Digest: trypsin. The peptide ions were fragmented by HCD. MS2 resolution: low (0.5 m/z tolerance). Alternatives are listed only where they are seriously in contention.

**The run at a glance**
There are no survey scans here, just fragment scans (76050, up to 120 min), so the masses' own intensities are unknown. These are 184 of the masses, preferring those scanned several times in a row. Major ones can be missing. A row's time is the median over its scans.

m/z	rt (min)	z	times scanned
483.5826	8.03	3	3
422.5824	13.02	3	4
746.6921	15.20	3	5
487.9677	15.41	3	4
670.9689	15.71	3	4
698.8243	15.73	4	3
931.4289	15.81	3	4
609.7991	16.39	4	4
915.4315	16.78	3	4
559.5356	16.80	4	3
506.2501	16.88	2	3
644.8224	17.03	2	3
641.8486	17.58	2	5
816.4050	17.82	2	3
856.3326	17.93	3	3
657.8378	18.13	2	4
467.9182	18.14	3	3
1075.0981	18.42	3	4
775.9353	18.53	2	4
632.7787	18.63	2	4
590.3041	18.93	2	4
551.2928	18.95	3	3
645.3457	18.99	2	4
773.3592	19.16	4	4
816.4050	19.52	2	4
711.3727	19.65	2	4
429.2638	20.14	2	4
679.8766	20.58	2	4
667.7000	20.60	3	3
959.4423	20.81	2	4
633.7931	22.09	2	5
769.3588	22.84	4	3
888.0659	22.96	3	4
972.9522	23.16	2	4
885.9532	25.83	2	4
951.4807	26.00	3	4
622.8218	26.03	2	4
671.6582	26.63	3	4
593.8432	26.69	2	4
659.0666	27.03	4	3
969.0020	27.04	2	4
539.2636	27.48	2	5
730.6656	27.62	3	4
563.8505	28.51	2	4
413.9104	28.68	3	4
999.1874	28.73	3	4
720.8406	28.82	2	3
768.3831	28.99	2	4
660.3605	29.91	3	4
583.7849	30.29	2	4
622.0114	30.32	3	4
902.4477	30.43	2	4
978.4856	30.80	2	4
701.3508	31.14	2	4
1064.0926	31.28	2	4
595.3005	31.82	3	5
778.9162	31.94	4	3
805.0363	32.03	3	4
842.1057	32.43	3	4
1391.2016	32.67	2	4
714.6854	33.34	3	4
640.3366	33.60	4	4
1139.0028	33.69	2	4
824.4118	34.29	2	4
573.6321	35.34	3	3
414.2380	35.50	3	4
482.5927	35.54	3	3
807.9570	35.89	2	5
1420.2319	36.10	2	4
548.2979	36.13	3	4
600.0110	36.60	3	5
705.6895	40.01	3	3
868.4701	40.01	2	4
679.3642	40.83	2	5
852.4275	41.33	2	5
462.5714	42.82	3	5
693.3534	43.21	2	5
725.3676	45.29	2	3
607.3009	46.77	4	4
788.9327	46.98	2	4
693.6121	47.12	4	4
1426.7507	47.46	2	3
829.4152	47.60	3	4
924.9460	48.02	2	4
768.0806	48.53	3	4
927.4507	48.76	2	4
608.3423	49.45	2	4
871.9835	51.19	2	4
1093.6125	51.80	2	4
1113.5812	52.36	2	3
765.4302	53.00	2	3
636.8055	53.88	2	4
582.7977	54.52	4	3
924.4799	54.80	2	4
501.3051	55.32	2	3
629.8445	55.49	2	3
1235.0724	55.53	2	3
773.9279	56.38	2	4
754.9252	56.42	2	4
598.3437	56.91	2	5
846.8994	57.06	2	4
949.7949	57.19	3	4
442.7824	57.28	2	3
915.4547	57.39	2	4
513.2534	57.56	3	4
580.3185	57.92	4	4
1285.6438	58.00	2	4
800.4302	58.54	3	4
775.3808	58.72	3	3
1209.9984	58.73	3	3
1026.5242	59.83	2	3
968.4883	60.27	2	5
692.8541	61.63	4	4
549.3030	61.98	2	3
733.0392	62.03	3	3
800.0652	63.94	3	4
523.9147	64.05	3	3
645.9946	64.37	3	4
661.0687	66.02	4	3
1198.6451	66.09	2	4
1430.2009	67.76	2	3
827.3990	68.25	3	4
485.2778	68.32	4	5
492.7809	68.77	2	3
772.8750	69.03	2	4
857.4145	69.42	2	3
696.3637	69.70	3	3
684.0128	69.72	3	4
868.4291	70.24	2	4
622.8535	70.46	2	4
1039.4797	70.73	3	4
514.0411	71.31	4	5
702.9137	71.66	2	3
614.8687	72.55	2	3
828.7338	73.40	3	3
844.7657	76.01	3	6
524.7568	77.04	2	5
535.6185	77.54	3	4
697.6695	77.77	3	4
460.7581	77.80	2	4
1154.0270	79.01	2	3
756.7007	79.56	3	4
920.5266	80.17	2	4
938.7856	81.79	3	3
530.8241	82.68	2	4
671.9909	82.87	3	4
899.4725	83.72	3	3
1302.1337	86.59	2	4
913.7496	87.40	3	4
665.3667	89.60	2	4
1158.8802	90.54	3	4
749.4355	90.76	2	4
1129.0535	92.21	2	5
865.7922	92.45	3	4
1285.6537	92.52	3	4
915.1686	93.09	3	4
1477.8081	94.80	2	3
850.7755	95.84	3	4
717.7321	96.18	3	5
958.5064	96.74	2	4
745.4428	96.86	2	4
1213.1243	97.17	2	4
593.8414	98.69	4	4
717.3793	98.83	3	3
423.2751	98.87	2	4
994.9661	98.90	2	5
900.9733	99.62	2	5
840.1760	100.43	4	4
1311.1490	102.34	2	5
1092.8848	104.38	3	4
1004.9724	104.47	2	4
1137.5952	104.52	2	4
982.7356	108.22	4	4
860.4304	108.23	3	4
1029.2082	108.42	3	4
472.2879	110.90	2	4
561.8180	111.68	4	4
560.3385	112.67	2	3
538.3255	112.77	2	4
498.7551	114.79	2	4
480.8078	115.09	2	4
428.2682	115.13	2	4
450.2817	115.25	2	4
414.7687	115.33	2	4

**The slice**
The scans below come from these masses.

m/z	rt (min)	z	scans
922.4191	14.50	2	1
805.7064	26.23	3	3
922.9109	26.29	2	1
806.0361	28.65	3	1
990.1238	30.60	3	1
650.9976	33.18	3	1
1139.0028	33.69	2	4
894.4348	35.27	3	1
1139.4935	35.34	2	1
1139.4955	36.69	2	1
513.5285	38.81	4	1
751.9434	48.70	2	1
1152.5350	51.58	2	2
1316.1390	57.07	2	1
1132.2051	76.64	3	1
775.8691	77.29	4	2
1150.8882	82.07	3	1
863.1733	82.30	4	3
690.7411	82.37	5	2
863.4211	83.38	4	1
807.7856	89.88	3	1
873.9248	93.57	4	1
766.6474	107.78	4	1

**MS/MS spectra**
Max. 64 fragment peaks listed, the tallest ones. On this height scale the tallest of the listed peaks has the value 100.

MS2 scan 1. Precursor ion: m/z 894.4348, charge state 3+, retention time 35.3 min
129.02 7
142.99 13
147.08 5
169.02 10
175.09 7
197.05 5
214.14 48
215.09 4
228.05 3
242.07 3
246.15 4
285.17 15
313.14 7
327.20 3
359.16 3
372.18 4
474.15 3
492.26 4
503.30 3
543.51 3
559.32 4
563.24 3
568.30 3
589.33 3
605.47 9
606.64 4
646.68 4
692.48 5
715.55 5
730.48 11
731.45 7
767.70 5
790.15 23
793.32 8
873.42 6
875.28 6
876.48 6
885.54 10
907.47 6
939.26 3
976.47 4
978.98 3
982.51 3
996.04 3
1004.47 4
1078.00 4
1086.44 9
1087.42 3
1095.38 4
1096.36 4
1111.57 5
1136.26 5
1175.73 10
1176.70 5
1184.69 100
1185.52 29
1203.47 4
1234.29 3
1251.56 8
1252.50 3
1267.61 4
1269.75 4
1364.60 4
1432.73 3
Match: AAAVPVEFKEHHLSEVQNMASEEK as its M+1 isotope, more likely than not
Annotation:
129.02 7 ?
142.99 13 b2
147.08 5 y1
169.02 10 ?
175.09 7 ?
197.05 5 ?
214.14 48 b3
215.09 4 ?
228.05 3 ?
242.07 3 ?
246.15 4 ?
285.17 15 a4
313.14 7 b4
327.20 3 ?
359.16 3 ?
372.18 4 ?
474.15 3 y4-H2O
492.26 4 y4
503.30 3 ?
543.51 3 ?
559.32 4 ?
563.24 3 y5
568.30 3 ?
589.33 3 ?
605.47 9 ?
606.64 4 ?
646.68 4 ?
692.48 5 ?
715.55 5 b13++
730.48 11 b20+++
731.45 7 ?
767.70 5 ?
790.15 23 y20+++ or y7-H2O
793.32 8 ?
873.42 6 ?
875.28 6 ?
876.48 6 ?
885.54 10 a9
907.47 6 ?
939.26 3 ?
976.47 4 ?
978.98 3 ?
982.51 3 ?
996.04 3 ?
1004.47 4 ?
1078.00 4 ?
1086.44 9 ?
1087.42 3 ?
1095.38 4 ?
1096.36 4 ?
1111.57 5 ?
1136.26 5 y19++
1175.73 10 y20-H2O++
1176.70 5 ?
1184.69 100 y20++
1185.52 29 ?
1203.47 4 ?
1234.29 3 y21++
1251.56 8 y11
1252.50 3 y11 isotope
1267.61 4 b23++
1269.75 4 y22++
1364.60 4 y12
1432.73 3 ?

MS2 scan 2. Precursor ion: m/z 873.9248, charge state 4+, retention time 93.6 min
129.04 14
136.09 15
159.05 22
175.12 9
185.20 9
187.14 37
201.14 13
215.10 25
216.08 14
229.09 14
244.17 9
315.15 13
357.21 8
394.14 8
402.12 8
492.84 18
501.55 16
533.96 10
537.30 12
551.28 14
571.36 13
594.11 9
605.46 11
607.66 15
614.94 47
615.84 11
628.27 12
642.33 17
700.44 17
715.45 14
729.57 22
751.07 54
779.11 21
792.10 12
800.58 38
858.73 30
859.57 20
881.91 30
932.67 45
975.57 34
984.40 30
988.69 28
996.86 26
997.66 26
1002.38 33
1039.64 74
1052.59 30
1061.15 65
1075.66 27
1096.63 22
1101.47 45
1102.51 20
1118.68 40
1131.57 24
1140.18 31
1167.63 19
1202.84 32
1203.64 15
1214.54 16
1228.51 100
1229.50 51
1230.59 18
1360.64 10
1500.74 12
Match: ESWQDKVEVLSAGADDYVTK[+43.0058]PFHIEEVMAR, highly likely
Annotation:
129.04 14 ?
136.09 15 imm(Y)
159.05 22 imm(W)
175.12 9 y1
185.20 9 ?
187.14 37 ?
201.14 13 ?
215.10 25 ?
216.08 14 ?
229.09 14 y2-NH3
244.17 9 ?
315.15 13 ?
357.21 8 ?
394.14 8 ?
402.12 8 ?
492.84 18 y8++ or b8-H2O++
501.55 16 ?
533.96 10 ?
537.30 12 ?
551.28 14 b9++
571.36 13 ?
594.11 9 ?
605.46 11 ?
607.66 15 b10++
614.94 47 y10++
615.84 11 ?
628.27 12 b5-H2O
642.33 17 ?
700.44 17 y11++
715.45 14 b13++
729.57 22 ?
751.07 54 b14++ or y12++
779.11 21 ?
792.10 12 ?
800.58 38 y13++
858.73 30 ?
859.57 20 ?
881.91 30 y14++
932.67 45 ?
975.57 34 ?
984.40 30 y8
988.69 28 ?
996.86 26 y16++ or b18++
997.66 26 ?
1002.38 33 b8
1039.64 74 b27+++
1052.59 30 ?
1061.15 65 y18++
1075.66 27 ?
1096.63 22 y19++
1101.47 45 b9
1102.51 20 b9 isotope
1118.68 40 ?
1131.57 24 y9
1140.18 31 y20++
1167.63 19 ?
1202.84 32 ?
1203.64 15 ?
1214.54 16 b10
1228.51 100 y10
1229.50 51 y10 isotope
1230.59 18 ?
1360.64 10 y24++
1500.74 12 y12

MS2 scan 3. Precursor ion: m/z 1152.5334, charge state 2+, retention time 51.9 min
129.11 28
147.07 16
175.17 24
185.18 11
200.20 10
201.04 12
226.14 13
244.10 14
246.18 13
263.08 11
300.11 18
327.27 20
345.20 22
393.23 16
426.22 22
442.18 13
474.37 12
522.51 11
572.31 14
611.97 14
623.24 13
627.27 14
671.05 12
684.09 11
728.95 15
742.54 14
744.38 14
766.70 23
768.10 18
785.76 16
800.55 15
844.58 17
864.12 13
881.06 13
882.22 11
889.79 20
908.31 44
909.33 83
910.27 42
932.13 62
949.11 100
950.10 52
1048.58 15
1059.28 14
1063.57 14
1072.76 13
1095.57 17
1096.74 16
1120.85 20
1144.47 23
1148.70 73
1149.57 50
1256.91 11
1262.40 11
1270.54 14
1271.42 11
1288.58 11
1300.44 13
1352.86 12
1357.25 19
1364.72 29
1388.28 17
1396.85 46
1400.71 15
Match: GSVTVFDSQGNAHDM[+15.9949]SVYFVK, highly likely
Annotation:
129.11 28 y1-H2O
147.07 16 y1
175.17 24 ?
185.18 11 ?
200.20 10 ?
201.04 12 ?
226.14 13 b3-H2O
244.10 14 b3
246.18 13 y2
263.08 11 ?
300.11 18 ?
327.27 20 b4-H2O
345.20 22 b4
393.23 16 y3
426.22 22 b5-H2O
442.18 13 ?
474.37 12 ?
522.51 11 ?
572.31 14 ?
611.97 14 ?
623.24 13 ?
627.27 14 ?
671.05 12 ?
684.09 11 ?
728.95 15 ?
742.54 14 y6
744.38 14 ?
766.70 23 ?
768.10 18 ?
785.76 16 ?
800.55 15 ?
844.58 17 ?
864.12 13 ?
881.06 13 ?
882.22 11 ?
889.79 20 ?
908.31 44 ?
909.33 83 ?
910.27 42 ?
932.13 62 ?
949.11 100 ?
950.10 52 ?
1048.58 15 ?
1059.28 14 ?
1063.57 14 ?
1072.76 13 ?
1095.57 17 ?
1096.74 16 ?
1120.85 20 ?
1144.47 23 ?
1148.70 73 ?
1149.57 50 ?
1256.91 11 ?
1262.40 11 ?
1270.54 14 ?
1271.42 11 ?
1288.58 11 ?
1300.44 13 b13
1352.86 12 ?
1357.25 19 ?
1364.72 29 ?
1388.28 17 ?
1396.85 46 ?
1400.71 15 ?

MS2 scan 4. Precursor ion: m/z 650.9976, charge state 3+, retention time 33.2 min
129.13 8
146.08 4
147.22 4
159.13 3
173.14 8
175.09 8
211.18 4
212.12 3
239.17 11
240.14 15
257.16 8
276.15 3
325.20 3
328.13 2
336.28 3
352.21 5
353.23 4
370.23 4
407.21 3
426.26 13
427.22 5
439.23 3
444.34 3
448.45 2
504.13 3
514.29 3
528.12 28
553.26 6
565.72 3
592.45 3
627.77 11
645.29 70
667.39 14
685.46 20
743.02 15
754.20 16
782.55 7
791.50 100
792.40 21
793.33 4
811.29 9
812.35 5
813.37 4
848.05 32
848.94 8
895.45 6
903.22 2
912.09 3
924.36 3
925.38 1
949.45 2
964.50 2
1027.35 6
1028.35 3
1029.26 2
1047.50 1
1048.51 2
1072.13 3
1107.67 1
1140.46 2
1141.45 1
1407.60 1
Match: QQLPDDATLRHQIMER, almost certain
Annotation:
129.13 8 b2++
146.08 4 ?
147.22 4 ?
159.13 3 ?
173.14 8 ?
175.09 8 y1
211.18 4 ?
212.12 3 ?
239.17 11 b2-H2O
240.14 15 b2-NH3
257.16 8 b2
276.15 3 ?
325.20 3 ?
328.13 2 ?
336.28 3 ?
352.21 5 b3-H2O
353.23 4 ?
370.23 4 b3
407.21 3 y6++
426.26 13 b8-H2O++ or b11+++
427.22 5 ?
439.23 3 a4
444.34 3 ?
448.45 2 ?
504.13 3 ?
514.29 3 ?
528.12 28 y13+++
553.26 6 ?
565.72 3 ?
592.45 3 y9++
627.77 11 y10++
645.29 70 prec-H2O+++
667.39 14 ?
685.46 20 y11++
743.02 15 y12++
754.20 16 ?
782.55 7 y13-H2O++
791.50 100 y13++
792.40 21 ?
793.33 4 ?
811.29 9 ?
812.35 5 ?
813.37 4 ?
848.05 32 y14++
848.94 8 ?
895.45 6 ?
903.22 2 ?
912.09 3 y15++
924.36 3 ?
925.38 1 ?
949.45 2 ?
964.50 2 ?
1027.35 6 ?
1028.35 3 ?
1029.26 2 ?
1047.50 1 ?
1048.51 2 ?
1072.13 3 ?
1107.67 1 ?
1140.46 2 ?
1141.45 1 ?
1407.60 1 ?

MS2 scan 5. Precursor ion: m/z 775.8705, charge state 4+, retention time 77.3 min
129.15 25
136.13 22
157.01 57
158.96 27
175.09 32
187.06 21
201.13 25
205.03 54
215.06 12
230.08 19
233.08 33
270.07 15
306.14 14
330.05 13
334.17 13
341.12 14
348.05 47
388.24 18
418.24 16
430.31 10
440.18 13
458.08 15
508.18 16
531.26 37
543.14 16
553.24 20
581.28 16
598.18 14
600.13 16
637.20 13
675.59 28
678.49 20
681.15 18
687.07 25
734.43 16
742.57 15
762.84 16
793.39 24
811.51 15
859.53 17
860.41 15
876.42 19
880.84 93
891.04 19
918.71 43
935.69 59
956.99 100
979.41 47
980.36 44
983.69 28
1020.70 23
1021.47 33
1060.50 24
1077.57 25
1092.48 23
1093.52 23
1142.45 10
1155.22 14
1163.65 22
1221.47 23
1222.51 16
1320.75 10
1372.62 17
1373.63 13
Match: TMDIGGDKELPYM[+15.9949]NFPKEENPFLGWR, almost certain
Annotation:
129.15 25 ?
136.13 22 imm(Y)
157.01 57 y1-H2O
158.96 27 imm(W)
175.09 32 y1
187.06 21 ?
201.13 25 ?
205.03 54 a2
215.06 12 b2-H2O
230.08 19 ?
233.08 33 b2
270.07 15 ?
306.14 14 ?
330.05 13 b3-H2O
334.17 13 ?
341.12 14 ?
348.05 47 b3
388.24 18 y6++
418.24 16 y3
430.31 10 ?
440.18 13 ?
458.08 15 ?
508.18 16 ?
531.26 37 y4
543.14 16 ?
553.24 20 ?
581.28 16 ?
598.18 14 ?
600.13 16 ?
637.20 13 ?
675.59 28 ?
678.49 20 y5
681.15 18 y16+++
687.07 25 y11++
734.43 16 b13++
742.57 15 ?
762.84 16 ?
793.39 24 ?
811.51 15 ?
859.53 17 ?
860.41 15 ?
876.42 19 ?
880.84 93 y22+++
891.04 19 y14++
918.71 43 y23+++
935.69 59 ?
956.99 100 y24+++
979.41 47 ?
980.36 44 ?
983.69 28 ?
1020.70 23 ?
1021.47 33 y16++
1060.50 24 b10
1077.57 25 y17++
1092.48 23 ?
1093.52 23 ?
1142.45 10 y18++
1155.22 14 ?
1163.65 22 b20++
1221.47 23 ?
1222.51 16 ?
1320.75 10 y22++
1372.62 17 y11
1373.63 13 y11 isotope

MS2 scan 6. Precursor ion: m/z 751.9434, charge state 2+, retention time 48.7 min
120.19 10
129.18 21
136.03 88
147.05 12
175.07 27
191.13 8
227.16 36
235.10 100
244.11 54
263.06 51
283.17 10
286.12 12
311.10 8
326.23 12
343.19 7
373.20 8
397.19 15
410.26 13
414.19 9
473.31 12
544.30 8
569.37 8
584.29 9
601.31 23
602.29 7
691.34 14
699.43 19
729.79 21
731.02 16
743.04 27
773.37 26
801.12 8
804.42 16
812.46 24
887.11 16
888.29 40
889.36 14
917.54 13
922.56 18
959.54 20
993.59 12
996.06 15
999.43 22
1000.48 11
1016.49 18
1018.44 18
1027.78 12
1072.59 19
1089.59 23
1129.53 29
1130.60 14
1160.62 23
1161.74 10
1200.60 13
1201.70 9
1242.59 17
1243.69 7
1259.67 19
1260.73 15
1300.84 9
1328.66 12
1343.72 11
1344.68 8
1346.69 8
Match: SRVAATILFLQQR, almost certain
Annotation:
120.19 10 ?
129.18 21 ?
136.03 88 ?
147.05 12 ?
175.07 27 y1
191.13 8 ?
227.16 36 b2-NH3
235.10 100 ?
244.11 54 b2
263.06 51 ?
283.17 10 ?
286.12 12 y2-NH3
311.10 8 ?
326.23 12 b3-NH3
343.19 7 b3
373.20 8 ?
397.19 15 b4-NH3
410.26 13 ?
414.19 9 b4
473.31 12 ?
544.30 8 y4
569.37 8 b6-NH3
584.29 9 ?
601.31 23 ?
602.29 7 ?
691.34 14 y5
699.43 19 b7
729.79 21 ?
731.02 16 ?
743.04 27 prec-H2O++
773.37 26 ?
801.12 8 ?
804.42 16 y6
812.46 24 b8
887.11 16 ?
888.29 40 ?
889.36 14 ?
917.54 13 y7
922.56 18 ?
959.54 20 b9
993.59 12 ?
996.06 15 ?
999.43 22 ?
1000.48 11 ?
1016.49 18 ?
1018.44 18 y8
1027.78 12 ?
1072.59 19 b10
1089.59 23 y9
1129.53 29 ?
1130.60 14 ?
1160.62 23 y10
1161.74 10 y10 isotope
1200.60 13 b11
1201.70 9 b11 isotope
1242.59 17 ?
1243.69 7 ?
1259.67 19 y11
1260.73 15 y11 isotope
1300.84 9 ?
1328.66 12 b12
1343.72 11 ?
1344.68 8 ?
1346.69 8 ?

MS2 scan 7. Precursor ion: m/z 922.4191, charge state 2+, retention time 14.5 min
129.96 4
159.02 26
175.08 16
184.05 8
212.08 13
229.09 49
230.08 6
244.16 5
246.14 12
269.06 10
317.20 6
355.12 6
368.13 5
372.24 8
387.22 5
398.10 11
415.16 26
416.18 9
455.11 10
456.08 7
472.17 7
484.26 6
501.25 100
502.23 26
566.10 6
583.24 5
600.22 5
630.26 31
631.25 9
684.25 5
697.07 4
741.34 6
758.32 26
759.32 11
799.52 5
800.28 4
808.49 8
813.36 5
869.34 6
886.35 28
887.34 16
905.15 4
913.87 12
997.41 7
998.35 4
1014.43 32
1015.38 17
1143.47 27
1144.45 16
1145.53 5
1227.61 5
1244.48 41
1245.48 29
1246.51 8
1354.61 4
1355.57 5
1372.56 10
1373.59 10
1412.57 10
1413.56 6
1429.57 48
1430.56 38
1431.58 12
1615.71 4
Match: NNWGQTEQQQEPSAAR, almost certain
Annotation:
129.96 4 ?
159.02 26 imm(W)
175.08 16 y1
184.05 8 ?
212.08 13 b2-NH3
229.09 49 b2
230.08 6 ?
244.16 5 ?
246.14 12 y2
269.06 10 ?
317.20 6 y3
355.12 6 ?
368.13 5 ?
372.24 8 ?
387.22 5 ?
398.10 11 b3-NH3
415.16 26 b3
416.18 9 b3 isotope
455.11 10 b4-NH3
456.08 7 ?
472.17 7 b4
484.26 6 y5-NH3
501.25 100 y5
502.23 26 y5 isotope
566.10 6 ?
583.24 5 b5-NH3
600.22 5 b5
630.26 31 y6
631.25 9 y6 isotope
684.25 5 b6-NH3
697.07 4 ?
741.34 6 y7-NH3
758.32 26 y7
759.32 11 y7 isotope
799.52 5 ?
800.28 4 ?
808.49 8 y14++
813.36 5 b7-NH3
869.34 6 y8-NH3
886.35 28 y8
887.34 16 y8 isotope
905.15 4 ?
913.87 12 ?
997.41 7 y9-NH3
998.35 4 y9-NH3 isotope
1014.43 32 y9
1015.38 17 y9 isotope
1143.47 27 y10
1144.45 16 y10 isotope
1145.53 5 ?
1227.61 5 y11-NH3
1244.48 41 y11
1245.48 29 y11 isotope
1246.51 8 ?
1354.61 4 y12-H2O
1355.57 5 y12-NH3
1372.56 10 y12
1373.59 10 y12 isotope
1412.57 10 y13-NH3 or a12
1413.56 6 ?
1429.57 48 y13
1430.56 38 y13 isotope
1431.58 12 ?
1615.71 4 y14

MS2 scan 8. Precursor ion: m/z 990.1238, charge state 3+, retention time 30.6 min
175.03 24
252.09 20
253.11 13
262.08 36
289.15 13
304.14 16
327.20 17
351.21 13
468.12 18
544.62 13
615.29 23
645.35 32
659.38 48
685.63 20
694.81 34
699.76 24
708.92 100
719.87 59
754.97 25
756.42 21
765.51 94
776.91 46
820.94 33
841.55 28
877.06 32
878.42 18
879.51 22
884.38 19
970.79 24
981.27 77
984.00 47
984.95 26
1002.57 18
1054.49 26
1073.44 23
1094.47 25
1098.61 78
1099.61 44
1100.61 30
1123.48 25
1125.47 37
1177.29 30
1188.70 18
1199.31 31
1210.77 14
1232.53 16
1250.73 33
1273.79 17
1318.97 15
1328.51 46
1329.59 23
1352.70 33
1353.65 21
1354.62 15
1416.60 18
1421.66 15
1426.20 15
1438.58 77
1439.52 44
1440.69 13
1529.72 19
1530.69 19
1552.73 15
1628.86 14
Match: GSGEHFGPDRNYVLPTDAGGSYKEEER as its M+1 isotope, highly likely
Annotation:
175.03 24 y1
252.09 20 ?
253.11 13 ?
262.08 36 ?
289.15 13 ?
304.14 16 y2
327.20 17 ?
351.21 13 ?
468.12 18 b5
544.62 13 ?
615.29 23 b6
645.35 32 ?
659.38 48 b12++
685.63 20 ?
694.81 34 ?
699.76 24 b13-H2O++ or b21-H2O+++
708.92 100 b13++
719.87 59 y13++
754.97 25 ?
756.42 21 b14-H2O++
765.51 94 b14++
776.91 46 ?
820.94 33 ?
841.55 28 ?
877.06 32 ?
878.42 18 ?
879.51 22 ?
884.38 19 b9
970.79 24 y26+++
981.27 77 ?
984.00 47 prec-H2O+++
984.95 26 ?
1002.57 18 ?
1054.49 26 y9
1073.44 23 ?
1094.47 25 ?
1098.61 78 ?
1099.61 44 ?
1100.61 30 ?
1123.48 25 ?
1125.47 37 y10
1177.29 30 y21++
1188.70 18 ?
1199.31 31 ?
1210.77 14 ?
1232.53 16 ?
1250.73 33 y22++
1273.79 17 ?
1318.97 15 y23++
1328.51 46 ?
1329.59 23 ?
1352.70 33 ?
1353.65 21 ?
1354.62 15 ?
1416.60 18 b13
1421.66 15 y13-NH3
1426.20 15 ?
1438.58 77 y13
1439.52 44 y13 isotope
1440.69 13 ?
1529.72 19 b14
1530.69 19 b14 isotope
1552.73 15 ?
1628.86 14 ?

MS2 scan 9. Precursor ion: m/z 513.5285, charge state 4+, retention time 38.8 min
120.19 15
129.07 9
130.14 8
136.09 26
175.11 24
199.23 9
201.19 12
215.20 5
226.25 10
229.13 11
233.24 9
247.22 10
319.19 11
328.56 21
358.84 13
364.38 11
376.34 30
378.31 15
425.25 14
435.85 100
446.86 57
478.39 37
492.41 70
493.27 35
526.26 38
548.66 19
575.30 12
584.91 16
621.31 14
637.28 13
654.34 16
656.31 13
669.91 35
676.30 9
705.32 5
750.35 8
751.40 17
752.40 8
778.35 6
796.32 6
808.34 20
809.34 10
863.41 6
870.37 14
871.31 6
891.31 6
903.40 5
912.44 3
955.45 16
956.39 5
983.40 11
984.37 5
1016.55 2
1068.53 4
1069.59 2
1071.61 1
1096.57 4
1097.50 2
Match: QRAHYVDIIFGPQTLHR, almost certain
Annotation:
120.19 15 imm(F)
129.07 9 ?
130.14 8 ?
136.09 26 imm(Y)
175.11 24 y1
199.23 9 ?
201.19 12 ?
215.20 5 ?
226.25 10 ?
229.13 11 ?
233.24 9 ?
247.22 10 b4++
319.19 11 ?
328.56 21 b5++ or b8+++
358.84 13 ?
364.38 11 ?
376.34 30 y6++
378.31 15 b6++
425.25 14 y3
435.85 100 b7++
446.86 57 ?
478.39 37 y8++
492.41 70 b8++
493.27 35 ?
526.26 38 y4
548.66 19 b9++
575.30 12 ?
584.91 16 ?
621.31 14 ?
637.28 13 y5-NH3
654.34 16 y5
656.31 13 b5
669.91 35 ?
676.30 9 ?
705.32 5 ?
750.35 8 ?
751.40 17 y6
752.40 8 y6 isotope
778.35 6 ?
796.32 6 ?
808.34 20 y7
809.34 10 y7 isotope
863.41 6 ?
870.37 14 b7
871.31 6 b7 isotope
891.31 6 ?
903.40 5 ?
912.44 3 ?
955.45 16 y8
956.39 5 y8 isotope
983.40 11 b8
984.37 5 b8 isotope
1016.55 2 ?
1068.53 4 y9
1069.59 2 y9 isotope
1071.61 1 ?
1096.57 4 b9
1097.50 2 b9 isotope

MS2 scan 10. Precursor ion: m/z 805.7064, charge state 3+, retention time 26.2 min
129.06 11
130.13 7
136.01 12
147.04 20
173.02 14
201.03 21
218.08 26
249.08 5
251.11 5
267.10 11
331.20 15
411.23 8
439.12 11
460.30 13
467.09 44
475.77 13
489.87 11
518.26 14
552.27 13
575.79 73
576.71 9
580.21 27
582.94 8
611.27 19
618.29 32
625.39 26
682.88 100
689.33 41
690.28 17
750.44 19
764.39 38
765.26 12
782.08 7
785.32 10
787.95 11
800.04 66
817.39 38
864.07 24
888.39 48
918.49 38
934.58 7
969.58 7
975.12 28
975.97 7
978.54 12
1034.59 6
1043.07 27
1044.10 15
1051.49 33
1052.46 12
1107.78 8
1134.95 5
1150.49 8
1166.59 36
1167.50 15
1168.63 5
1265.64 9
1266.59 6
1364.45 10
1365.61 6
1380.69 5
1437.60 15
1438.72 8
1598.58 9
Match: AEEHISSSHGDVDYAQASAELAK, almost certain
Annotation:
129.06 11 y1-H2O
130.13 7 ?
136.01 12 imm(Y)
147.04 20 y1
173.02 14 a2
201.03 21 b2
218.08 26 y2
249.08 5 ?
251.11 5 ?
267.10 11 ?
331.20 15 y3
411.23 8 ?
439.12 11 a4
460.30 13 y4
467.09 44 b4
475.77 13 ?
489.87 11 b9++
518.26 14 b10++
552.27 13 a5
575.79 73 b11++
576.71 9 ?
580.21 27 b5
582.94 8 ?
611.27 19 ?
618.29 32 y6
625.39 26 b12++
682.88 100 b13++
689.33 41 y7
690.28 17 y7 isotope
750.44 19 ?
764.39 38 b14++
765.26 12 ?
782.08 7 y22+++
785.32 10 ?
787.95 11 y15++
800.04 66 ?
817.39 38 y8
864.07 24 b16++
888.39 48 y9
918.49 38 y18++
934.58 7 ?
969.58 7 b19-H2O++
975.12 28 y19++
975.97 7 ?
978.54 12 b19++
1034.59 6 ?
1043.07 27 b20++
1044.10 15 ?
1051.49 33 y10
1052.46 12 y10 isotope
1107.78 8 y21++
1134.95 5 b22++
1150.49 8 b11
1166.59 36 y11
1167.50 15 y11 isotope
1168.63 5 ?
1265.64 9 y12
1266.59 6 y12 isotope
1364.45 10 b13
1365.61 6 b13 isotope
1380.69 5 y13
1437.60 15 y14
1438.72 8 y14 isotope
1598.58 9 b15

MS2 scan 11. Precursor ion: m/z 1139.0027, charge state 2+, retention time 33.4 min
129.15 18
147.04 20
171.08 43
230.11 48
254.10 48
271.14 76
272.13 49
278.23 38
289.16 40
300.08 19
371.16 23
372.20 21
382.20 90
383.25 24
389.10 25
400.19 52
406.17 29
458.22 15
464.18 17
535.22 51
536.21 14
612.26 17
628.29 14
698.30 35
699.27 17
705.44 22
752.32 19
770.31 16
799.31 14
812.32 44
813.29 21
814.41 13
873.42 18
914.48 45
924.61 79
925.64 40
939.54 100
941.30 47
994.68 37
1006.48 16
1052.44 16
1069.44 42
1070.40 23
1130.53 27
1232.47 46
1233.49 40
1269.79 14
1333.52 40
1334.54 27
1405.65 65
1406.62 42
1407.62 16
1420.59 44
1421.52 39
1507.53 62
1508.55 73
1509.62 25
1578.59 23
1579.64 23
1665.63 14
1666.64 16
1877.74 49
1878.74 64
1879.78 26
Match: LGTQPDSASSTYQENYEQMK, almost certain
Annotation:
129.15 18 y1-H2O
147.04 20 y1
171.08 43 b2
230.11 48 ?
254.10 48 b3-H2O
271.14 76 ?
272.13 49 ?
278.23 38 y2
289.16 40 ?
300.08 19 ?
371.16 23 ?
372.20 21 ?
382.20 90 b4-H2O
383.25 24 ?
389.10 25 y3-NH3
400.19 52 b4
406.17 29 y3
458.22 15 ?
464.18 17 ?
535.22 51 y4
536.21 14 y4 isotope
612.26 17 b6
628.29 14 ?
698.30 35 y5
699.27 17 b7
705.44 22 ?
752.32 19 b8-H2O
770.31 16 b8
799.31 14 ?
812.32 44 y6
813.29 21 y6 isotope
814.41 13 ?
873.42 18 ?
914.48 45 ?
924.61 79 ?
925.64 40 ?
939.54 100 y16++
941.30 47 y7
994.68 37 ?
1006.48 16 ?
1052.44 16 y8-NH3
1069.44 42 y8
1070.40 23 y8 isotope
1130.53 27 ?
1232.47 46 y9
1233.49 40 y9 isotope
1269.79 14 ?
1333.52 40 y10
1334.54 27 y10 isotope
1405.65 65 ?
1406.62 42 ?
1407.62 16 ?
1420.59 44 y11
1421.52 39 y11 isotope
1507.53 62 y12
1508.55 73 y12 isotope
1509.62 25 ?
1578.59 23 y13
1579.64 23 ?
1665.63 14 y14
1666.64 16 y14 isotope
1877.74 49 y16
1878.74 64 y16 isotope
1879.78 26 ?

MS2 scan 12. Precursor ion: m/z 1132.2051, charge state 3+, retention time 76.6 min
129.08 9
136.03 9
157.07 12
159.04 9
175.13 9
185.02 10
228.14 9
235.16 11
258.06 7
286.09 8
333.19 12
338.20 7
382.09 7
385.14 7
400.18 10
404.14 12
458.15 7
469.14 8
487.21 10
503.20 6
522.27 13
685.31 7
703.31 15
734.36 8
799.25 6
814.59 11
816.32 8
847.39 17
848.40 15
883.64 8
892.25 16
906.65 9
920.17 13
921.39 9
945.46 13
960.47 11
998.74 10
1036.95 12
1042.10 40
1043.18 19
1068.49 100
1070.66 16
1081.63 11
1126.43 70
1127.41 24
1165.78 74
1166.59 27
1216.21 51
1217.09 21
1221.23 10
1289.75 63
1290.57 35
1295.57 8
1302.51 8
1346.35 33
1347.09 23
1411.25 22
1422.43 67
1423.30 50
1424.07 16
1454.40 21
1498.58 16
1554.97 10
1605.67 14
Match: SPTNSSEIFTPAHEENVRFIYEAWQ[+0.9840]GVER, about even; else SPTNSSEIFTPAHEEN[+0.9840]VRFIYEAWQGVER, less likely; else SPTNSSEIFTPAHEENVRFIYEAWQGVER as its M+1 isotope, less likely
Annotation, taking the likeliest candidate:
129.08 9 ?
136.03 9 imm(Y)
157.07 12 a2 or y1-H2O
159.04 9 imm(W)
175.13 9 y1
185.02 10 b2
228.14 9 ?
235.16 11 ?
258.06 7 a3
286.09 8 b3
333.19 12 ?
338.20 7 ?
382.09 7 b4-H2O
385.14 7 y3-H2O
400.18 10 b4
404.14 12 ?
458.15 7 ?
469.14 8 b5-H2O
487.21 10 b5
503.20 6 ?
522.27 13 ?
685.31 7 ?
703.31 15 b7
734.36 8 ?
799.25 6 b8-NH3
814.59 11 b15++
816.32 8 b8
847.39 17 ?
848.40 15 ?
883.64 8 ?
892.25 16 ?
906.65 9 ?
920.17 13 ?
921.39 9 ?
945.46 13 b9-H2O
960.47 11 ?
998.74 10 ?
1036.95 12 ?
1042.10 40 ?
1043.18 19 ?
1068.49 100 ?
1070.66 16 ?
1081.63 11 ?
1126.43 70 prec-H2O+++
1127.41 24 ?
1165.78 74 y19++
1166.59 27 ?
1216.21 51 y20++
1217.09 21 ?
1221.23 10 ?
1289.75 63 y21++
1290.57 35 ?
1295.57 8 ?
1302.51 8 ?
1346.35 33 y22++
1347.09 23 ?
1411.25 22 y23++
1422.43 67 ?
1423.30 50 ?
1424.07 16 ?
1454.40 21 ?
1498.58 16 b14 or y25++
1554.97 10 y12
1605.67 14 y27++

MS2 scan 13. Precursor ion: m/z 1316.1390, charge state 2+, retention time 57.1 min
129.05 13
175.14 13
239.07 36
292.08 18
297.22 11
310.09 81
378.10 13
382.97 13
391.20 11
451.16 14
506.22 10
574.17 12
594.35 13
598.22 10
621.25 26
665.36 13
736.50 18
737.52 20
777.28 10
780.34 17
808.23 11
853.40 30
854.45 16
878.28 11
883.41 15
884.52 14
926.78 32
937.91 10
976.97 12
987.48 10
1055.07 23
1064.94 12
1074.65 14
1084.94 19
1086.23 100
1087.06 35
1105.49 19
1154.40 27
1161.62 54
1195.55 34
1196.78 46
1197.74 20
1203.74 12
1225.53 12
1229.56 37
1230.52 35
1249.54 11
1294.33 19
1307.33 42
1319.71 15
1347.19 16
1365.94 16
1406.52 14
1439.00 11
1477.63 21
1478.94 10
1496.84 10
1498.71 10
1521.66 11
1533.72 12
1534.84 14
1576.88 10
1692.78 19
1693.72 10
Match: THAPVDFDTAVASTITSHDAGYINK, almost certain
Annotation:
129.05 13 y1-H2O
175.14 13 ?
239.07 36 b2
292.08 18 b3-H2O
297.22 11 ?
310.09 81 b3
378.10 13 ?
382.97 13 ?
391.20 11 ?
451.16 14 ?
506.22 10 b5
574.17 12 ?
594.35 13 y5
598.22 10 ?
621.25 26 b6
665.36 13 y6
736.50 18 ?
737.52 20 ?
777.28 10 ?
780.34 17 y7
808.23 11 ?
853.40 30 ?
854.45 16 ?
878.28 11 ?
883.41 15 b8
884.52 14 ?
926.78 32 b18++
937.91 10 ?
976.97 12 ?
987.48 10 y9-NH3
1055.07 23 ?
1064.94 12 ?
1074.65 14 ?
1084.94 19 ?
1086.23 100 ?
1087.06 35 ?
1105.49 19 y10
1154.40 27 b11
1161.62 54 y22++
1195.55 34 ?
1196.78 46 ?
1197.74 20 ?
1203.74 12 ?
1225.53 12 b12
1229.56 37 ?
1230.52 35 ?
1249.54 11 ?
1294.33 19 ?
1307.33 42 prec-H2O++
1319.71 15 y12
1347.19 16 ?
1365.94 16 ?
1406.52 14 y13
1439.00 11 ?
1477.63 21 y14
1478.94 10 ?
1496.84 10 ?
1498.71 10 a15
1521.66 11 ?
1533.72 12 ?
1534.84 14 ?
1576.88 10 y15
1692.78 19 ?
1693.72 10 ?

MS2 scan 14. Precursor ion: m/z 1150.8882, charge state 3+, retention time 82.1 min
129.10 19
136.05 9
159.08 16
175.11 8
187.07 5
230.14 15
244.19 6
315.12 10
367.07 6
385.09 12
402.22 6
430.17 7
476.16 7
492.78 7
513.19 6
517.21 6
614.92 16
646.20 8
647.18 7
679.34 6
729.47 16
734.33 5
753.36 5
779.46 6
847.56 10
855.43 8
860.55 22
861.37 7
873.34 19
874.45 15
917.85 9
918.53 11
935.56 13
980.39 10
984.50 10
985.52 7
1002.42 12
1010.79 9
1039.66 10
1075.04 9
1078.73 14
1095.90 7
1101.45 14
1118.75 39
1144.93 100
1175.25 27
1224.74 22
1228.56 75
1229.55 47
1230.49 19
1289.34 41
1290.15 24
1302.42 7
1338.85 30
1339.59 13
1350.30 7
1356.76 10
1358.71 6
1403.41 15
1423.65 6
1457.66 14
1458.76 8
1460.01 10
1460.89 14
Match: ESWQDKVEVLSAGADDYVTKPFHIEEVMAR as its M+1 isotope, more likely than not
Annotation:
129.10 19 ?
136.05 9 imm(Y)
159.08 16 imm(W)
175.11 8 y1
187.07 5 ?
230.14 15 ?
244.19 6 ?
315.12 10 ?
367.07 6 ?
385.09 12 b3-H2O
402.22 6 ?
430.17 7 ?
476.16 7 y4
492.78 7 ?
513.19 6 b4-H2O
517.21 6 ?
614.92 16 y10++
646.20 8 b5
647.18 7 ?
679.34 6 ?
729.47 16 y12++
734.33 5 y6
753.36 5 ?
779.46 6 ?
847.56 10 y7
855.43 8 b7-H2O
860.55 22 y14++
861.37 7 ?
873.34 19 b7
874.45 15 ?
917.85 9 y15++
918.53 11 ?
935.56 13 y25+++
980.39 10 ?
984.50 10 y8
985.52 7 y8 isotope
1002.42 12 b8
1010.79 9 y17++ or y27-H2O+++
1039.66 10 y18++
1075.04 9 y19++
1078.73 14 y28+++
1095.90 7 ?
1101.45 14 b9
1118.75 39 y20++
1144.93 100 prec-H2O+++
1175.25 27 y21++
1224.74 22 y22++ or b22-H2O++
1228.56 75 y10
1229.55 47 y10 isotope
1230.49 19 ?
1289.34 41 y23++
1290.15 24 ?
1302.42 7 b23++
1338.85 30 y24++
1339.59 13 y11-NH3
1350.30 7 ?
1356.76 10 y11
1358.71 6 b24++
1403.41 15 ?
1423.65 6 b25++
1457.66 14 y12
1458.76 8 y12 isotope
1460.01 10 y26++
1460.89 14 ?

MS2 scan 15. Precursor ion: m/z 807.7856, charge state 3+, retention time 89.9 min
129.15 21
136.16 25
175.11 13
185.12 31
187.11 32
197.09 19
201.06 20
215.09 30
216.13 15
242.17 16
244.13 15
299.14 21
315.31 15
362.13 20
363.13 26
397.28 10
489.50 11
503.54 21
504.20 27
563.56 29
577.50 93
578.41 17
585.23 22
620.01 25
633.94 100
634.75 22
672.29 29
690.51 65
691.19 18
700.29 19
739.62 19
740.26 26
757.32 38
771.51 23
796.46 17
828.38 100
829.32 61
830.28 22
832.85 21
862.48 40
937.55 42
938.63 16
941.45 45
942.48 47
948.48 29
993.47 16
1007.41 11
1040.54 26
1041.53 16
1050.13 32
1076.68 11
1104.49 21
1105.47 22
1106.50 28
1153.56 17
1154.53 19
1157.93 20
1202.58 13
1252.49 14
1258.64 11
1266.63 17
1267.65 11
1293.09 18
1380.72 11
Match: ERHQIVEN[+0.9840]FLLVLGVSPEIAR as its M+1 isotope, highly likely; else ERHQ[+0.9840]IVENFLLVLGVSPEIAR as its M+1 isotope, less likely
Annotation, taking the likeliest candidate:
129.15 21 ?
136.16 25 ?
175.11 13 y1
185.12 31 ?
187.11 32 ?
197.09 19 ?
201.06 20 ?
215.09 30 ?
216.13 15 ?
242.17 16 ?
244.13 15 ?
299.14 21 ?
315.31 15 ?
362.13 20 ?
363.13 26 ?
397.28 10 ?
489.50 11 ?
503.54 21 ?
504.20 27 b8++
563.56 29 ?
577.50 93 y11++
578.41 17 ?
585.23 22 y5
620.01 25 ?
633.94 100 y12++
634.75 22 ?
672.29 29 y6
690.51 65 b11++
691.19 18 ?
700.29 19 ?
739.62 19 ?
740.26 26 b12++
757.32 38 ?
771.51 23 y7
796.46 17 ?
828.38 100 y8
829.32 61 y8 isotope
830.28 22 ?
832.85 21 ?
862.48 40 ?
937.55 42 ?
938.63 16 ?
941.45 45 y9
942.48 47 ?
948.48 29 ?
993.47 16 ?
1007.41 11 b8
1040.54 26 y10
1041.53 16 y10 isotope
1050.13 32 ?
1076.68 11 ?
1104.49 21 ?
1105.47 22 ?
1106.50 28 ?
1153.56 17 y11
1154.53 19 b9
1157.93 20 ?
1202.58 13 ?
1252.49 14 ?
1258.64 11 ?
1266.63 17 y12
1267.65 11 ?
1293.09 18 ?
1380.72 11 b11

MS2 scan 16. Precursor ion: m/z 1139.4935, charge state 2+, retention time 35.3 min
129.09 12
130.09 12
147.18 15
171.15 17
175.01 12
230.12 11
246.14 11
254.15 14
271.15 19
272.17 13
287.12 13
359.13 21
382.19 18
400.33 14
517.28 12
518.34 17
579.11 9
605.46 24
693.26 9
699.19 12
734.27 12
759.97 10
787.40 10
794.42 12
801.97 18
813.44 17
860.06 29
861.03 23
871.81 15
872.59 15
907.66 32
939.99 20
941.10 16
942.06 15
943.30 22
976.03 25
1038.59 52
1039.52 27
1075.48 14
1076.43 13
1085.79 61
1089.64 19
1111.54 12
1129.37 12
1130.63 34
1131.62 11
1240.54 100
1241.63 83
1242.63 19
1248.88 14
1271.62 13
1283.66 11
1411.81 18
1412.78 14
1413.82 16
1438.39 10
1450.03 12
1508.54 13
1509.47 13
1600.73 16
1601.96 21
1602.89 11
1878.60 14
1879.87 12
Match: LGTQPDSASSTYQEN[+0.9840]YEQMK, about even; else LGTQPDSASSTYQENYEQ[+0.9840]MK, less likely; else LGTQPDSASSTYQ[+0.9840]ENYEQMK, less likely
The site of the modification is ambiguous.
Annotation, taking the likeliest candidate:
129.09 12 y1-H2O
130.09 12 ?
147.18 15 y1
171.15 17 b2
175.01 12 ?
230.12 11 ?
246.14 11 ?
254.15 14 b3-H2O
271.15 19 ?
272.17 13 ?
287.12 13 ?
359.13 21 ?
382.19 18 b4-H2O
400.33 14 b4
517.28 12 y4-H2O
518.34 17 ?
579.11 9 ?
605.46 24 ?
693.26 9 ?
699.19 12 b7
734.27 12 ?
759.97 10 ?
787.40 10 ?
794.42 12 ?
801.97 18 ?
813.44 17 y6
860.06 29 ?
861.03 23 ?
871.81 15 ?
872.59 15 ?
907.66 32 ?
939.99 20 y16++
941.10 16 ?
942.06 15 ?
943.30 22 ?
976.03 25 ?
1038.59 52 ?
1039.52 27 ?
1075.48 14 ?
1076.43 13 ?
1085.79 61 ?
1089.64 19 ?
1111.54 12 ?
1129.37 12 ?
1130.63 34 prec-H2O++
1131.62 11 ?
1240.54 100 ?
1241.63 83 ?
1242.63 19 ?
1248.88 14 ?
1271.62 13 ?
1283.66 11 ?
1411.81 18 ?
1412.78 14 ?
1413.82 16 ?
1438.39 10 ?
1450.03 12 ?
1508.54 13 y12
1509.47 13 y12 isotope
1600.73 16 ?
1601.96 21 ?
1602.89 11 ?
1878.60 14 y16
1879.87 12 ?

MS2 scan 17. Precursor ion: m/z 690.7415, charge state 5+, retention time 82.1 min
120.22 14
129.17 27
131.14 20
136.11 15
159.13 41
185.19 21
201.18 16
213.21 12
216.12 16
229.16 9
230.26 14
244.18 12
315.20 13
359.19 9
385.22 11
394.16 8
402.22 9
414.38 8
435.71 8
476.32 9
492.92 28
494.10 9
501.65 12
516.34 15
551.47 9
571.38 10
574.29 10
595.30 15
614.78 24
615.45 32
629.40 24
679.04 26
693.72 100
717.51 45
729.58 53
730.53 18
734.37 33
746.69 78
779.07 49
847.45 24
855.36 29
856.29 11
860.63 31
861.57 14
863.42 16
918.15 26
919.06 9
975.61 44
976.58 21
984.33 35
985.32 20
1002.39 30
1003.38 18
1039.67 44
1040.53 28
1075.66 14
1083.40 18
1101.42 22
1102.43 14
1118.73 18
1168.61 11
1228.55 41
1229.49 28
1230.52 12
Compared with scan 2, the neutral mass is about 43.00 Da lighter. Shared peaks include scan 2's b8, b9, b9++, y8, y10 and y10++. Moved by the same mass, divided by the ion's charge: that scan's y11++ to 679.04, y13++ to 779.07, y14++ to 860.63, y18++ to 1039.67, y20++ to 1118.73.
Match: ESWQDKVEVLSAGADDYVTKPFHIEEVMAR, almost certain
Annotation:
120.22 14 imm(F)
129.17 27 ?
131.14 20 ?
136.11 15 imm(Y)
159.13 41 imm(W)
185.19 21 ?
201.18 16 ?
213.21 12 ?
216.12 16 ?
229.16 9 y2-NH3
230.26 14 ?
244.18 12 ?
315.20 13 ?
359.19 9 y3-H2O
385.22 11 ?
394.16 8 ?
402.22 9 ?
414.38 8 ?
435.71 8 ?
476.32 9 y4
492.92 28 y8++ or b8-H2O++
494.10 9 ?
501.65 12 b8++
516.34 15 ?
551.47 9 b9++
571.38 10 ?
574.29 10 ?
595.30 15 ?
614.78 24 y10++
615.45 32 ?
629.40 24 ?
679.04 26 y11++
693.72 100 y18+++
717.51 45 ?
729.58 53 y12++
730.53 18 ?
734.37 33 y6
746.69 78 ?
779.07 49 y13++
847.45 24 y7
855.36 29 b7-H2O
856.29 11 b7-H2O isotope
860.63 31 y14++
861.57 14 ?
863.42 16 ?
918.15 26 y15++
919.06 9 ?
975.61 44 y16++
976.58 21 ?
984.33 35 y8
985.32 20 y8 isotope
1002.39 30 b8
1003.38 18 b8 isotope
1039.67 44 y18++
1040.53 28 ?
1075.66 14 ?
1083.40 18 b9-H2O
1101.42 22 b9
1102.43 14 b9 isotope
1118.73 18 y20++
1168.61 11 ?
1228.55 41 y10
1229.49 28 y10 isotope
1230.52 12 ?

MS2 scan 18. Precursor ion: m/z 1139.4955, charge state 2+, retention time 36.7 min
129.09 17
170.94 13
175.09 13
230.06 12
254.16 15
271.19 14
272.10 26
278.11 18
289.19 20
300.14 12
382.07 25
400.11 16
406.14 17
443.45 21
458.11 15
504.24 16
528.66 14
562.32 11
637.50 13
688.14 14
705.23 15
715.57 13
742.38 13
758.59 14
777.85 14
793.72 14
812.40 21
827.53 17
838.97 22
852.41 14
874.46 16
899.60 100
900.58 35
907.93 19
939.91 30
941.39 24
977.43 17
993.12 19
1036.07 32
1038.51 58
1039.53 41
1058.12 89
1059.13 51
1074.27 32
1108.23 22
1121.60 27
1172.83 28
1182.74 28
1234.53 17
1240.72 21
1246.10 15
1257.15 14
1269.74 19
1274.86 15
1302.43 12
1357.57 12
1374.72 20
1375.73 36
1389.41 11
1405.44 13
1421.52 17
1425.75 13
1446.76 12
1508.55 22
Compared with scan 11, the neutral mass is about 0.99 Da heavier. The peaks in common include scan 11's b2, b4, y2, y3, y6, y7 and y16++.
Match: LGTQPDSASSTYQ[+0.9840]ENYEQMK, highly likely
Annotation:
129.09 17 y1-H2O
170.94 13 b2
175.09 13 ?
230.06 12 ?
254.16 15 b3-H2O
271.19 14 ?
272.10 26 b3
278.11 18 y2
289.19 20 ?
300.14 12 ?
382.07 25 b4-H2O
400.11 16 b4
406.14 17 y3
443.45 21 ?
458.11 15 ?
504.24 16 ?
528.66 14 ?
562.32 11 ?
637.50 13 ?
688.14 14 ?
705.23 15 ?
715.57 13 ?
742.38 13 a8
758.59 14 ?
777.85 14 ?
793.72 14 ?
812.40 21 y6
827.53 17 ?
838.97 22 ?
852.41 14 ?
874.46 16 ?
899.60 100 ?
900.58 35 ?
907.93 19 ?
939.91 30 y16++
941.39 24 y7
977.43 17 ?
993.12 19 ?
1036.07 32 ?
1038.51 58 ?
1039.53 41 ?
1058.12 89 ?
1059.13 51 ?
1074.27 32 ?
1108.23 22 ?
1121.60 27 ?
1172.83 28 ?
1182.74 28 ?
1234.53 17 ?
1240.72 21 ?
1246.10 15 ?
1257.15 14 ?
1269.74 19 ?
1274.86 15 ?
1302.43 12 ?
1357.57 12 ?
1374.72 20 ?
1375.73 36 ?
1389.41 11 ?
1405.44 13 ?
1421.52 17 y11
1425.75 13 ?
1446.76 12 ?
1508.55 22 y12

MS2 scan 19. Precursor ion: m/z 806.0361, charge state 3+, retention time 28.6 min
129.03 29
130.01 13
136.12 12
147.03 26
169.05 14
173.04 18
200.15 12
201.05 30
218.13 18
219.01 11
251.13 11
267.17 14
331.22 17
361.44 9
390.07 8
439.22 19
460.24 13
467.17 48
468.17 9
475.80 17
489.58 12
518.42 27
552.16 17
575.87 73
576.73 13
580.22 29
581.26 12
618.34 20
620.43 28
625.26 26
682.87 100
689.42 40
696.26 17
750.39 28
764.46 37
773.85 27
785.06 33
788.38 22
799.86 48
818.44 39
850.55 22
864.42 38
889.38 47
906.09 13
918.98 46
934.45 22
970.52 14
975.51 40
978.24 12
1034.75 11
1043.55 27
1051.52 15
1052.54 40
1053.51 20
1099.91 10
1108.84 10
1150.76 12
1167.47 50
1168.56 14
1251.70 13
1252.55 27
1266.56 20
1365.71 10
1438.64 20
Relative to scan 10, the neutral mass is about 0.99 Da heavier. Recurring here: that scan's y2, y3, y4, y6, y7, y15++, y18++ and y19++.
Match: AEEHISSSHGDVDYAQ[+0.9840]ASAELAK, almost certain
Annotation:
129.03 29 y1-H2O
130.01 13 ?
136.12 12 imm(Y)
147.03 26 y1
169.05 14 ?
173.04 18 a2
200.15 12 y2-H2O
201.05 30 b2
218.13 18 y2
219.01 11 ?
251.13 11 ?
267.17 14 ?
331.22 17 y3
361.44 9 ?
390.07 8 ?
439.22 19 ?
460.24 13 y4
467.17 48 b4
468.17 9 b4 isotope
475.80 17 ?
489.58 12 ?
518.42 27 b10++
552.16 17 ?
575.87 73 b11++
576.73 13 ?
580.22 29 b5
581.26 12 b5 isotope
618.34 20 y6
620.43 28 ?
625.26 26 ?
682.87 100 b13++
689.42 40 y7
696.26 17 b20+++ or y20+++
750.39 28 ?
764.46 37 b14++
773.85 27 ?
785.06 33 ?
788.38 22 y15++
799.86 48 b15++
818.44 39 y8
850.55 22 ?
864.42 38 b16++
889.38 47 y9
906.09 13 ?
918.98 46 y18++
934.45 22 b18-H2O++
970.52 14 ?
975.51 40 y19++
978.24 12 ?
1034.75 11 ?
1043.55 27 b20++
1051.52 15 ?
1052.54 40 y10
1053.51 20 y10 isotope
1099.91 10 ?
1108.84 10 y21++
1150.76 12 ?
1167.47 50 y11
1168.56 14 y11 isotope
1251.70 13 ?
1252.55 27 ?
1266.56 20 y12
1365.71 10 ?
1438.64 20 y14

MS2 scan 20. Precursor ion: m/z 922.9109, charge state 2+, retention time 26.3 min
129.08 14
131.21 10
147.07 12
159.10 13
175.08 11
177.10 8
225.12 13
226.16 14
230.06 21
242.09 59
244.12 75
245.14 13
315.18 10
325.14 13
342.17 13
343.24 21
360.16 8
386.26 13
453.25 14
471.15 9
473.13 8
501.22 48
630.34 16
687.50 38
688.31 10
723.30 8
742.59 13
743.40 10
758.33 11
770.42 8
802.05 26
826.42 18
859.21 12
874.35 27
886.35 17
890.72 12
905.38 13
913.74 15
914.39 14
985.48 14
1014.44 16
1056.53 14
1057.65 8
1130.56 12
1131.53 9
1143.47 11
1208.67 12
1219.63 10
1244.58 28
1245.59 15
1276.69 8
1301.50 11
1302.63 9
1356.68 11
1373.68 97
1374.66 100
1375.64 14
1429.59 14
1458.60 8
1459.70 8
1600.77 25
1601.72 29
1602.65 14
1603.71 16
Relative to scan 7, the neutral mass is about 0.98 Da heavier. Recurring here: scan 7's y5, y6, y7, y8, y9, y10, y11 and y13.
Match: N[+0.9840]NWGQTEQQQEPSAAR, about even; else NN[+0.9840]WGQTEQQQEPSAAR, about even
The site of the modification is ambiguous.
Annotation, taking the likeliest candidate:
129.08 14 ?
131.21 10 ?
147.07 12 ?
159.10 13 imm(W)
175.08 11 y1
177.10 8 ?
225.12 13 ?
226.16 14 ?
230.06 21 b2
242.09 59 ?
244.12 75 ?
245.14 13 ?
315.18 10 ?
325.14 13 ?
342.17 13 ?
343.24 21 ?
360.16 8 ?
386.26 13 y4-H2O
453.25 14 ?
471.15 9 ?
473.13 8 b4
501.22 48 y5
630.34 16 y6
687.50 38 ?
688.31 10 ?
723.30 8 ?
742.59 13 ?
743.40 10 ?
758.33 11 y7
770.42 8 ?
802.05 26 ?
826.42 18 ?
859.21 12 ?
874.35 27 ?
886.35 17 y8
890.72 12 ?
905.38 13 ?
913.74 15 prec-H2O++
914.39 14 ?
985.48 14 ?
1014.44 16 y9
1056.53 14 ?
1057.65 8 ?
1130.56 12 ?
1131.53 9 ?
1143.47 11 y10
1208.67 12 ?
1219.63 10 ?
1244.58 28 y11
1245.59 15 y11 isotope
1276.69 8 ?
1301.50 11 ?
1302.63 9 ?
1356.68 11 ?
1373.68 97 ?
1374.66 100 ?
1375.64 14 ?
1429.59 14 y13
1458.60 8 ?
1459.70 8 ?
1600.77 25 ?
1601.72 29 ?
1602.65 14 ?
1603.71 16 ?

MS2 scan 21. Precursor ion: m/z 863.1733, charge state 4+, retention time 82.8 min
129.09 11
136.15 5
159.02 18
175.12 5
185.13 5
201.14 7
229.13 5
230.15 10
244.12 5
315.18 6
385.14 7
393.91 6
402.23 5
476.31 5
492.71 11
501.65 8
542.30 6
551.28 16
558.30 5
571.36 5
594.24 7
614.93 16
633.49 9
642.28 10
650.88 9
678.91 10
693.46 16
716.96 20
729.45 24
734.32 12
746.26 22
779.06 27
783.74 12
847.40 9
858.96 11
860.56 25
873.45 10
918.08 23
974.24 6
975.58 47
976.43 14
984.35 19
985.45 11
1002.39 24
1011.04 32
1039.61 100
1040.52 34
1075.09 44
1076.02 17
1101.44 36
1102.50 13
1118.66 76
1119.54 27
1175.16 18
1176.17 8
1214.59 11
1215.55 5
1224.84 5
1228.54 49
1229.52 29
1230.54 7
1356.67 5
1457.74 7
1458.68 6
Same neutral mass as scan 17, in a different charge state. The peaks in common include that scan's y12++, y13++, y14++, y15++, y16++, y18++, y18+++ and y20++.
Match: ESWQDKVEVLSAGADDYVTKPFHIEEVMAR, almost certain
Annotation:
129.09 11 ?
136.15 5 imm(Y)
159.02 18 imm(W)
175.12 5 y1
185.13 5 ?
201.14 7 ?
229.13 5 y2-NH3
230.15 10 ?
244.12 5 ?
315.18 6 ?
385.14 7 b3-H2O
393.91 6 ?
402.23 5 ?
476.31 5 y4
492.71 11 y8++ or b8-H2O++
501.65 8 b8++
542.30 6 ?
551.28 16 b9++
558.30 5 ?
571.36 5 ?
594.24 7 ?
614.93 16 y10++
633.49 9 ?
642.28 10 ?
650.88 9 y16+++
678.91 10 y11++
693.46 16 y18+++
716.96 20 ?
729.45 24 y12++
734.32 12 y6
746.26 22 y20+++ or a6
779.06 27 y13++
783.74 12 y21+++
847.40 9 y7
858.96 11 prec-H2O++++
860.56 25 y14++
873.45 10 b7
918.08 23 y15++
974.24 6 ?
975.58 47 y16++
976.43 14 ?
984.35 19 y8
985.45 11 y8 isotope
1002.39 24 b8
1011.04 32 y17++
1039.61 100 y18++
1040.52 34 ?
1075.09 44 y19++
1076.02 17 ?
1101.44 36 b9
1102.50 13 b9 isotope
1118.66 76 y20++
1119.54 27 ?
1175.16 18 y21++
1176.17 8 ?
1214.59 11 b10
1215.55 5 ?
1224.84 5 ?
1228.54 49 y10
1229.52 29 y10 isotope
1230.54 7 ?
1356.67 5 y11
1457.74 7 y12
1458.68 6 y12 isotope

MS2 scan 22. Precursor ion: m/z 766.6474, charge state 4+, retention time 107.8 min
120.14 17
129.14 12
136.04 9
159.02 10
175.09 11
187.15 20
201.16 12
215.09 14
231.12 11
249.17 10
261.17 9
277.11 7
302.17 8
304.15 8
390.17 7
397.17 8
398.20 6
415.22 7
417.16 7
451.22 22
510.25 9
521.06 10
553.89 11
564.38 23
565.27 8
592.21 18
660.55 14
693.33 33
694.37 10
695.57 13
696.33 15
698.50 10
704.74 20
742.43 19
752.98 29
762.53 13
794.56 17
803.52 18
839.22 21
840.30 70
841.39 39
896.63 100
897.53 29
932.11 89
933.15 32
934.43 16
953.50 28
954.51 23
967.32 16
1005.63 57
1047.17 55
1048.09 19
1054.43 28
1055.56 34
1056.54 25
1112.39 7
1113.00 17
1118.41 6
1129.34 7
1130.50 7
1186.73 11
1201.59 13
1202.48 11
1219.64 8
Match: unassigned

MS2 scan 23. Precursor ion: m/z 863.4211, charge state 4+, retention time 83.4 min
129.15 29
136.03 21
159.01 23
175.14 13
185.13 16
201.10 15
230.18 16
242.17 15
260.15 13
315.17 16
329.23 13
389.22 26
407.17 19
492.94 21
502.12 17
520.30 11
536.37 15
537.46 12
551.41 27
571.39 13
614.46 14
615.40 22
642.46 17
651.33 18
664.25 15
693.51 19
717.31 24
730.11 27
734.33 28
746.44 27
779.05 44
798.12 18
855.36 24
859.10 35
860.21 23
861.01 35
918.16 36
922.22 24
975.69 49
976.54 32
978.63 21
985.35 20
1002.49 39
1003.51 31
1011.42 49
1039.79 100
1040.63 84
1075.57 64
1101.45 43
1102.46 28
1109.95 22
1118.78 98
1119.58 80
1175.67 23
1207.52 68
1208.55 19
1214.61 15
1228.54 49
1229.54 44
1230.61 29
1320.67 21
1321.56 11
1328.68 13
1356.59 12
Match: ESWQDKVEVLSAGADDYVTKPFHIEEVMAR[+0.9840], about even
Annotation:
129.15 29 ?
136.03 21 imm(Y)
159.01 23 imm(W)
175.14 13 ?
185.13 16 ?
201.10 15 ?
230.18 16 ?
242.17 15 ?
260.15 13 ?
315.17 16 ?
329.23 13 ?
389.22 26 ?
407.17 19 ?
492.94 21 ?
502.12 17 ?
520.30 11 ?
536.37 15 ?
537.46 12 ?
551.41 27 b9++
571.39 13 ?
614.46 14 ?
615.40 22 y10++
642.46 17 ?
651.33 18 b11++ or y16+++
664.25 15 ?
693.51 19 ?
717.31 24 y6-H2O or y19+++
730.11 27 y12++
734.33 28 ?
746.44 27 y20+++ or a6
779.05 44 ?
798.12 18 ?
855.36 24 b7-H2O
859.10 35 prec-H2O++++
860.21 23 ?
861.01 35 y14++
918.16 36 y15++
922.22 24 ?
975.69 49 y16++
976.54 32 ?
978.63 21 ?
985.35 20 y8
1002.49 39 b8
1003.51 31 b8 isotope
1011.42 49 y17++
1039.79 100 y18++
1040.63 84 ?
1075.57 64 y19++
1101.45 43 b9
1102.46 28 b9 isotope
1109.95 22 ?
1118.78 98 y20++
1119.58 80 ?
1175.67 23 y21++
1207.52 68 ?
1208.55 19 ?
1214.61 15 b10
1228.54 49 ?
1229.54 44 ?
1230.61 29 ?
1320.67 21 ?
1321.56 11 ?
1328.68 13 ?
1356.59 12 ?

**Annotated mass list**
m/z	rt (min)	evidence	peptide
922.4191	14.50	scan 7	NNWGQTEQQQEPSAAR
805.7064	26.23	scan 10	AEEHISSSHGDVDYAQASAELAK
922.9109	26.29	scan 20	N[+0.9840]NWGQTEQQQEPSAAR (site uncertain)
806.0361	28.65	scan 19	AEEHISSSHGDVDYAQ[+0.9840]ASAELAK
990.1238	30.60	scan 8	GSGEHFGPDRNYVLPTDAGGSYKEEER as its M+1 isotope
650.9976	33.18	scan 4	QQLPDDATLRHQIMER
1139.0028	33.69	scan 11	LGTQPDSASSTYQENYEQMK
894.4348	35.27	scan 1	AAAVPVEFKEHHLSEVQNMASEEK as its M+1 isotope (uncertain)
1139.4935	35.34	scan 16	LGTQPDSASSTYQEN[+0.9840]YEQMK (site uncertain)
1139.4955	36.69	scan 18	LGTQPDSASSTYQ[+0.9840]ENYEQMK
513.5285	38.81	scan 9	QRAHYVDIIFGPQTLHR
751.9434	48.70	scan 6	SRVAATILFLQQR
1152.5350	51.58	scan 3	GSVTVFDSQGNAHDM[+15.9949]SVYFVK
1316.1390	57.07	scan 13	THAPVDFDTAVASTITSHDAGYINK
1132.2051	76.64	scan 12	SPTNSSEIFTPAHEENVRFIYEAWQ[+0.9840]GVER (only a guess)
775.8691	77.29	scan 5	TMDIGGDKELPYM[+15.9949]NFPKEENPFLGWR
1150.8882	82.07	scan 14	ESWQDKVEVLSAGADDYVTKPFHIEEVMAR as its M+1 isotope (uncertain)
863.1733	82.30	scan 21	ESWQDKVEVLSAGADDYVTKPFHIEEVMAR
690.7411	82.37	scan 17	ESWQDKVEVLSAGADDYVTKPFHIEEVMAR
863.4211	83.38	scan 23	ESWQDKVEVLSAGADDYVTKPFHIEEVMAR[+0.9840] (only a guess)
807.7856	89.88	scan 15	ERHQIVEN[+0.9840]FLLVLGVSPEIAR as its M+1 isotope
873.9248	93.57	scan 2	ESWQDKVEVLSAGADDYVTK[+43.0058]PFHIEEVMAR
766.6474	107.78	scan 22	unknown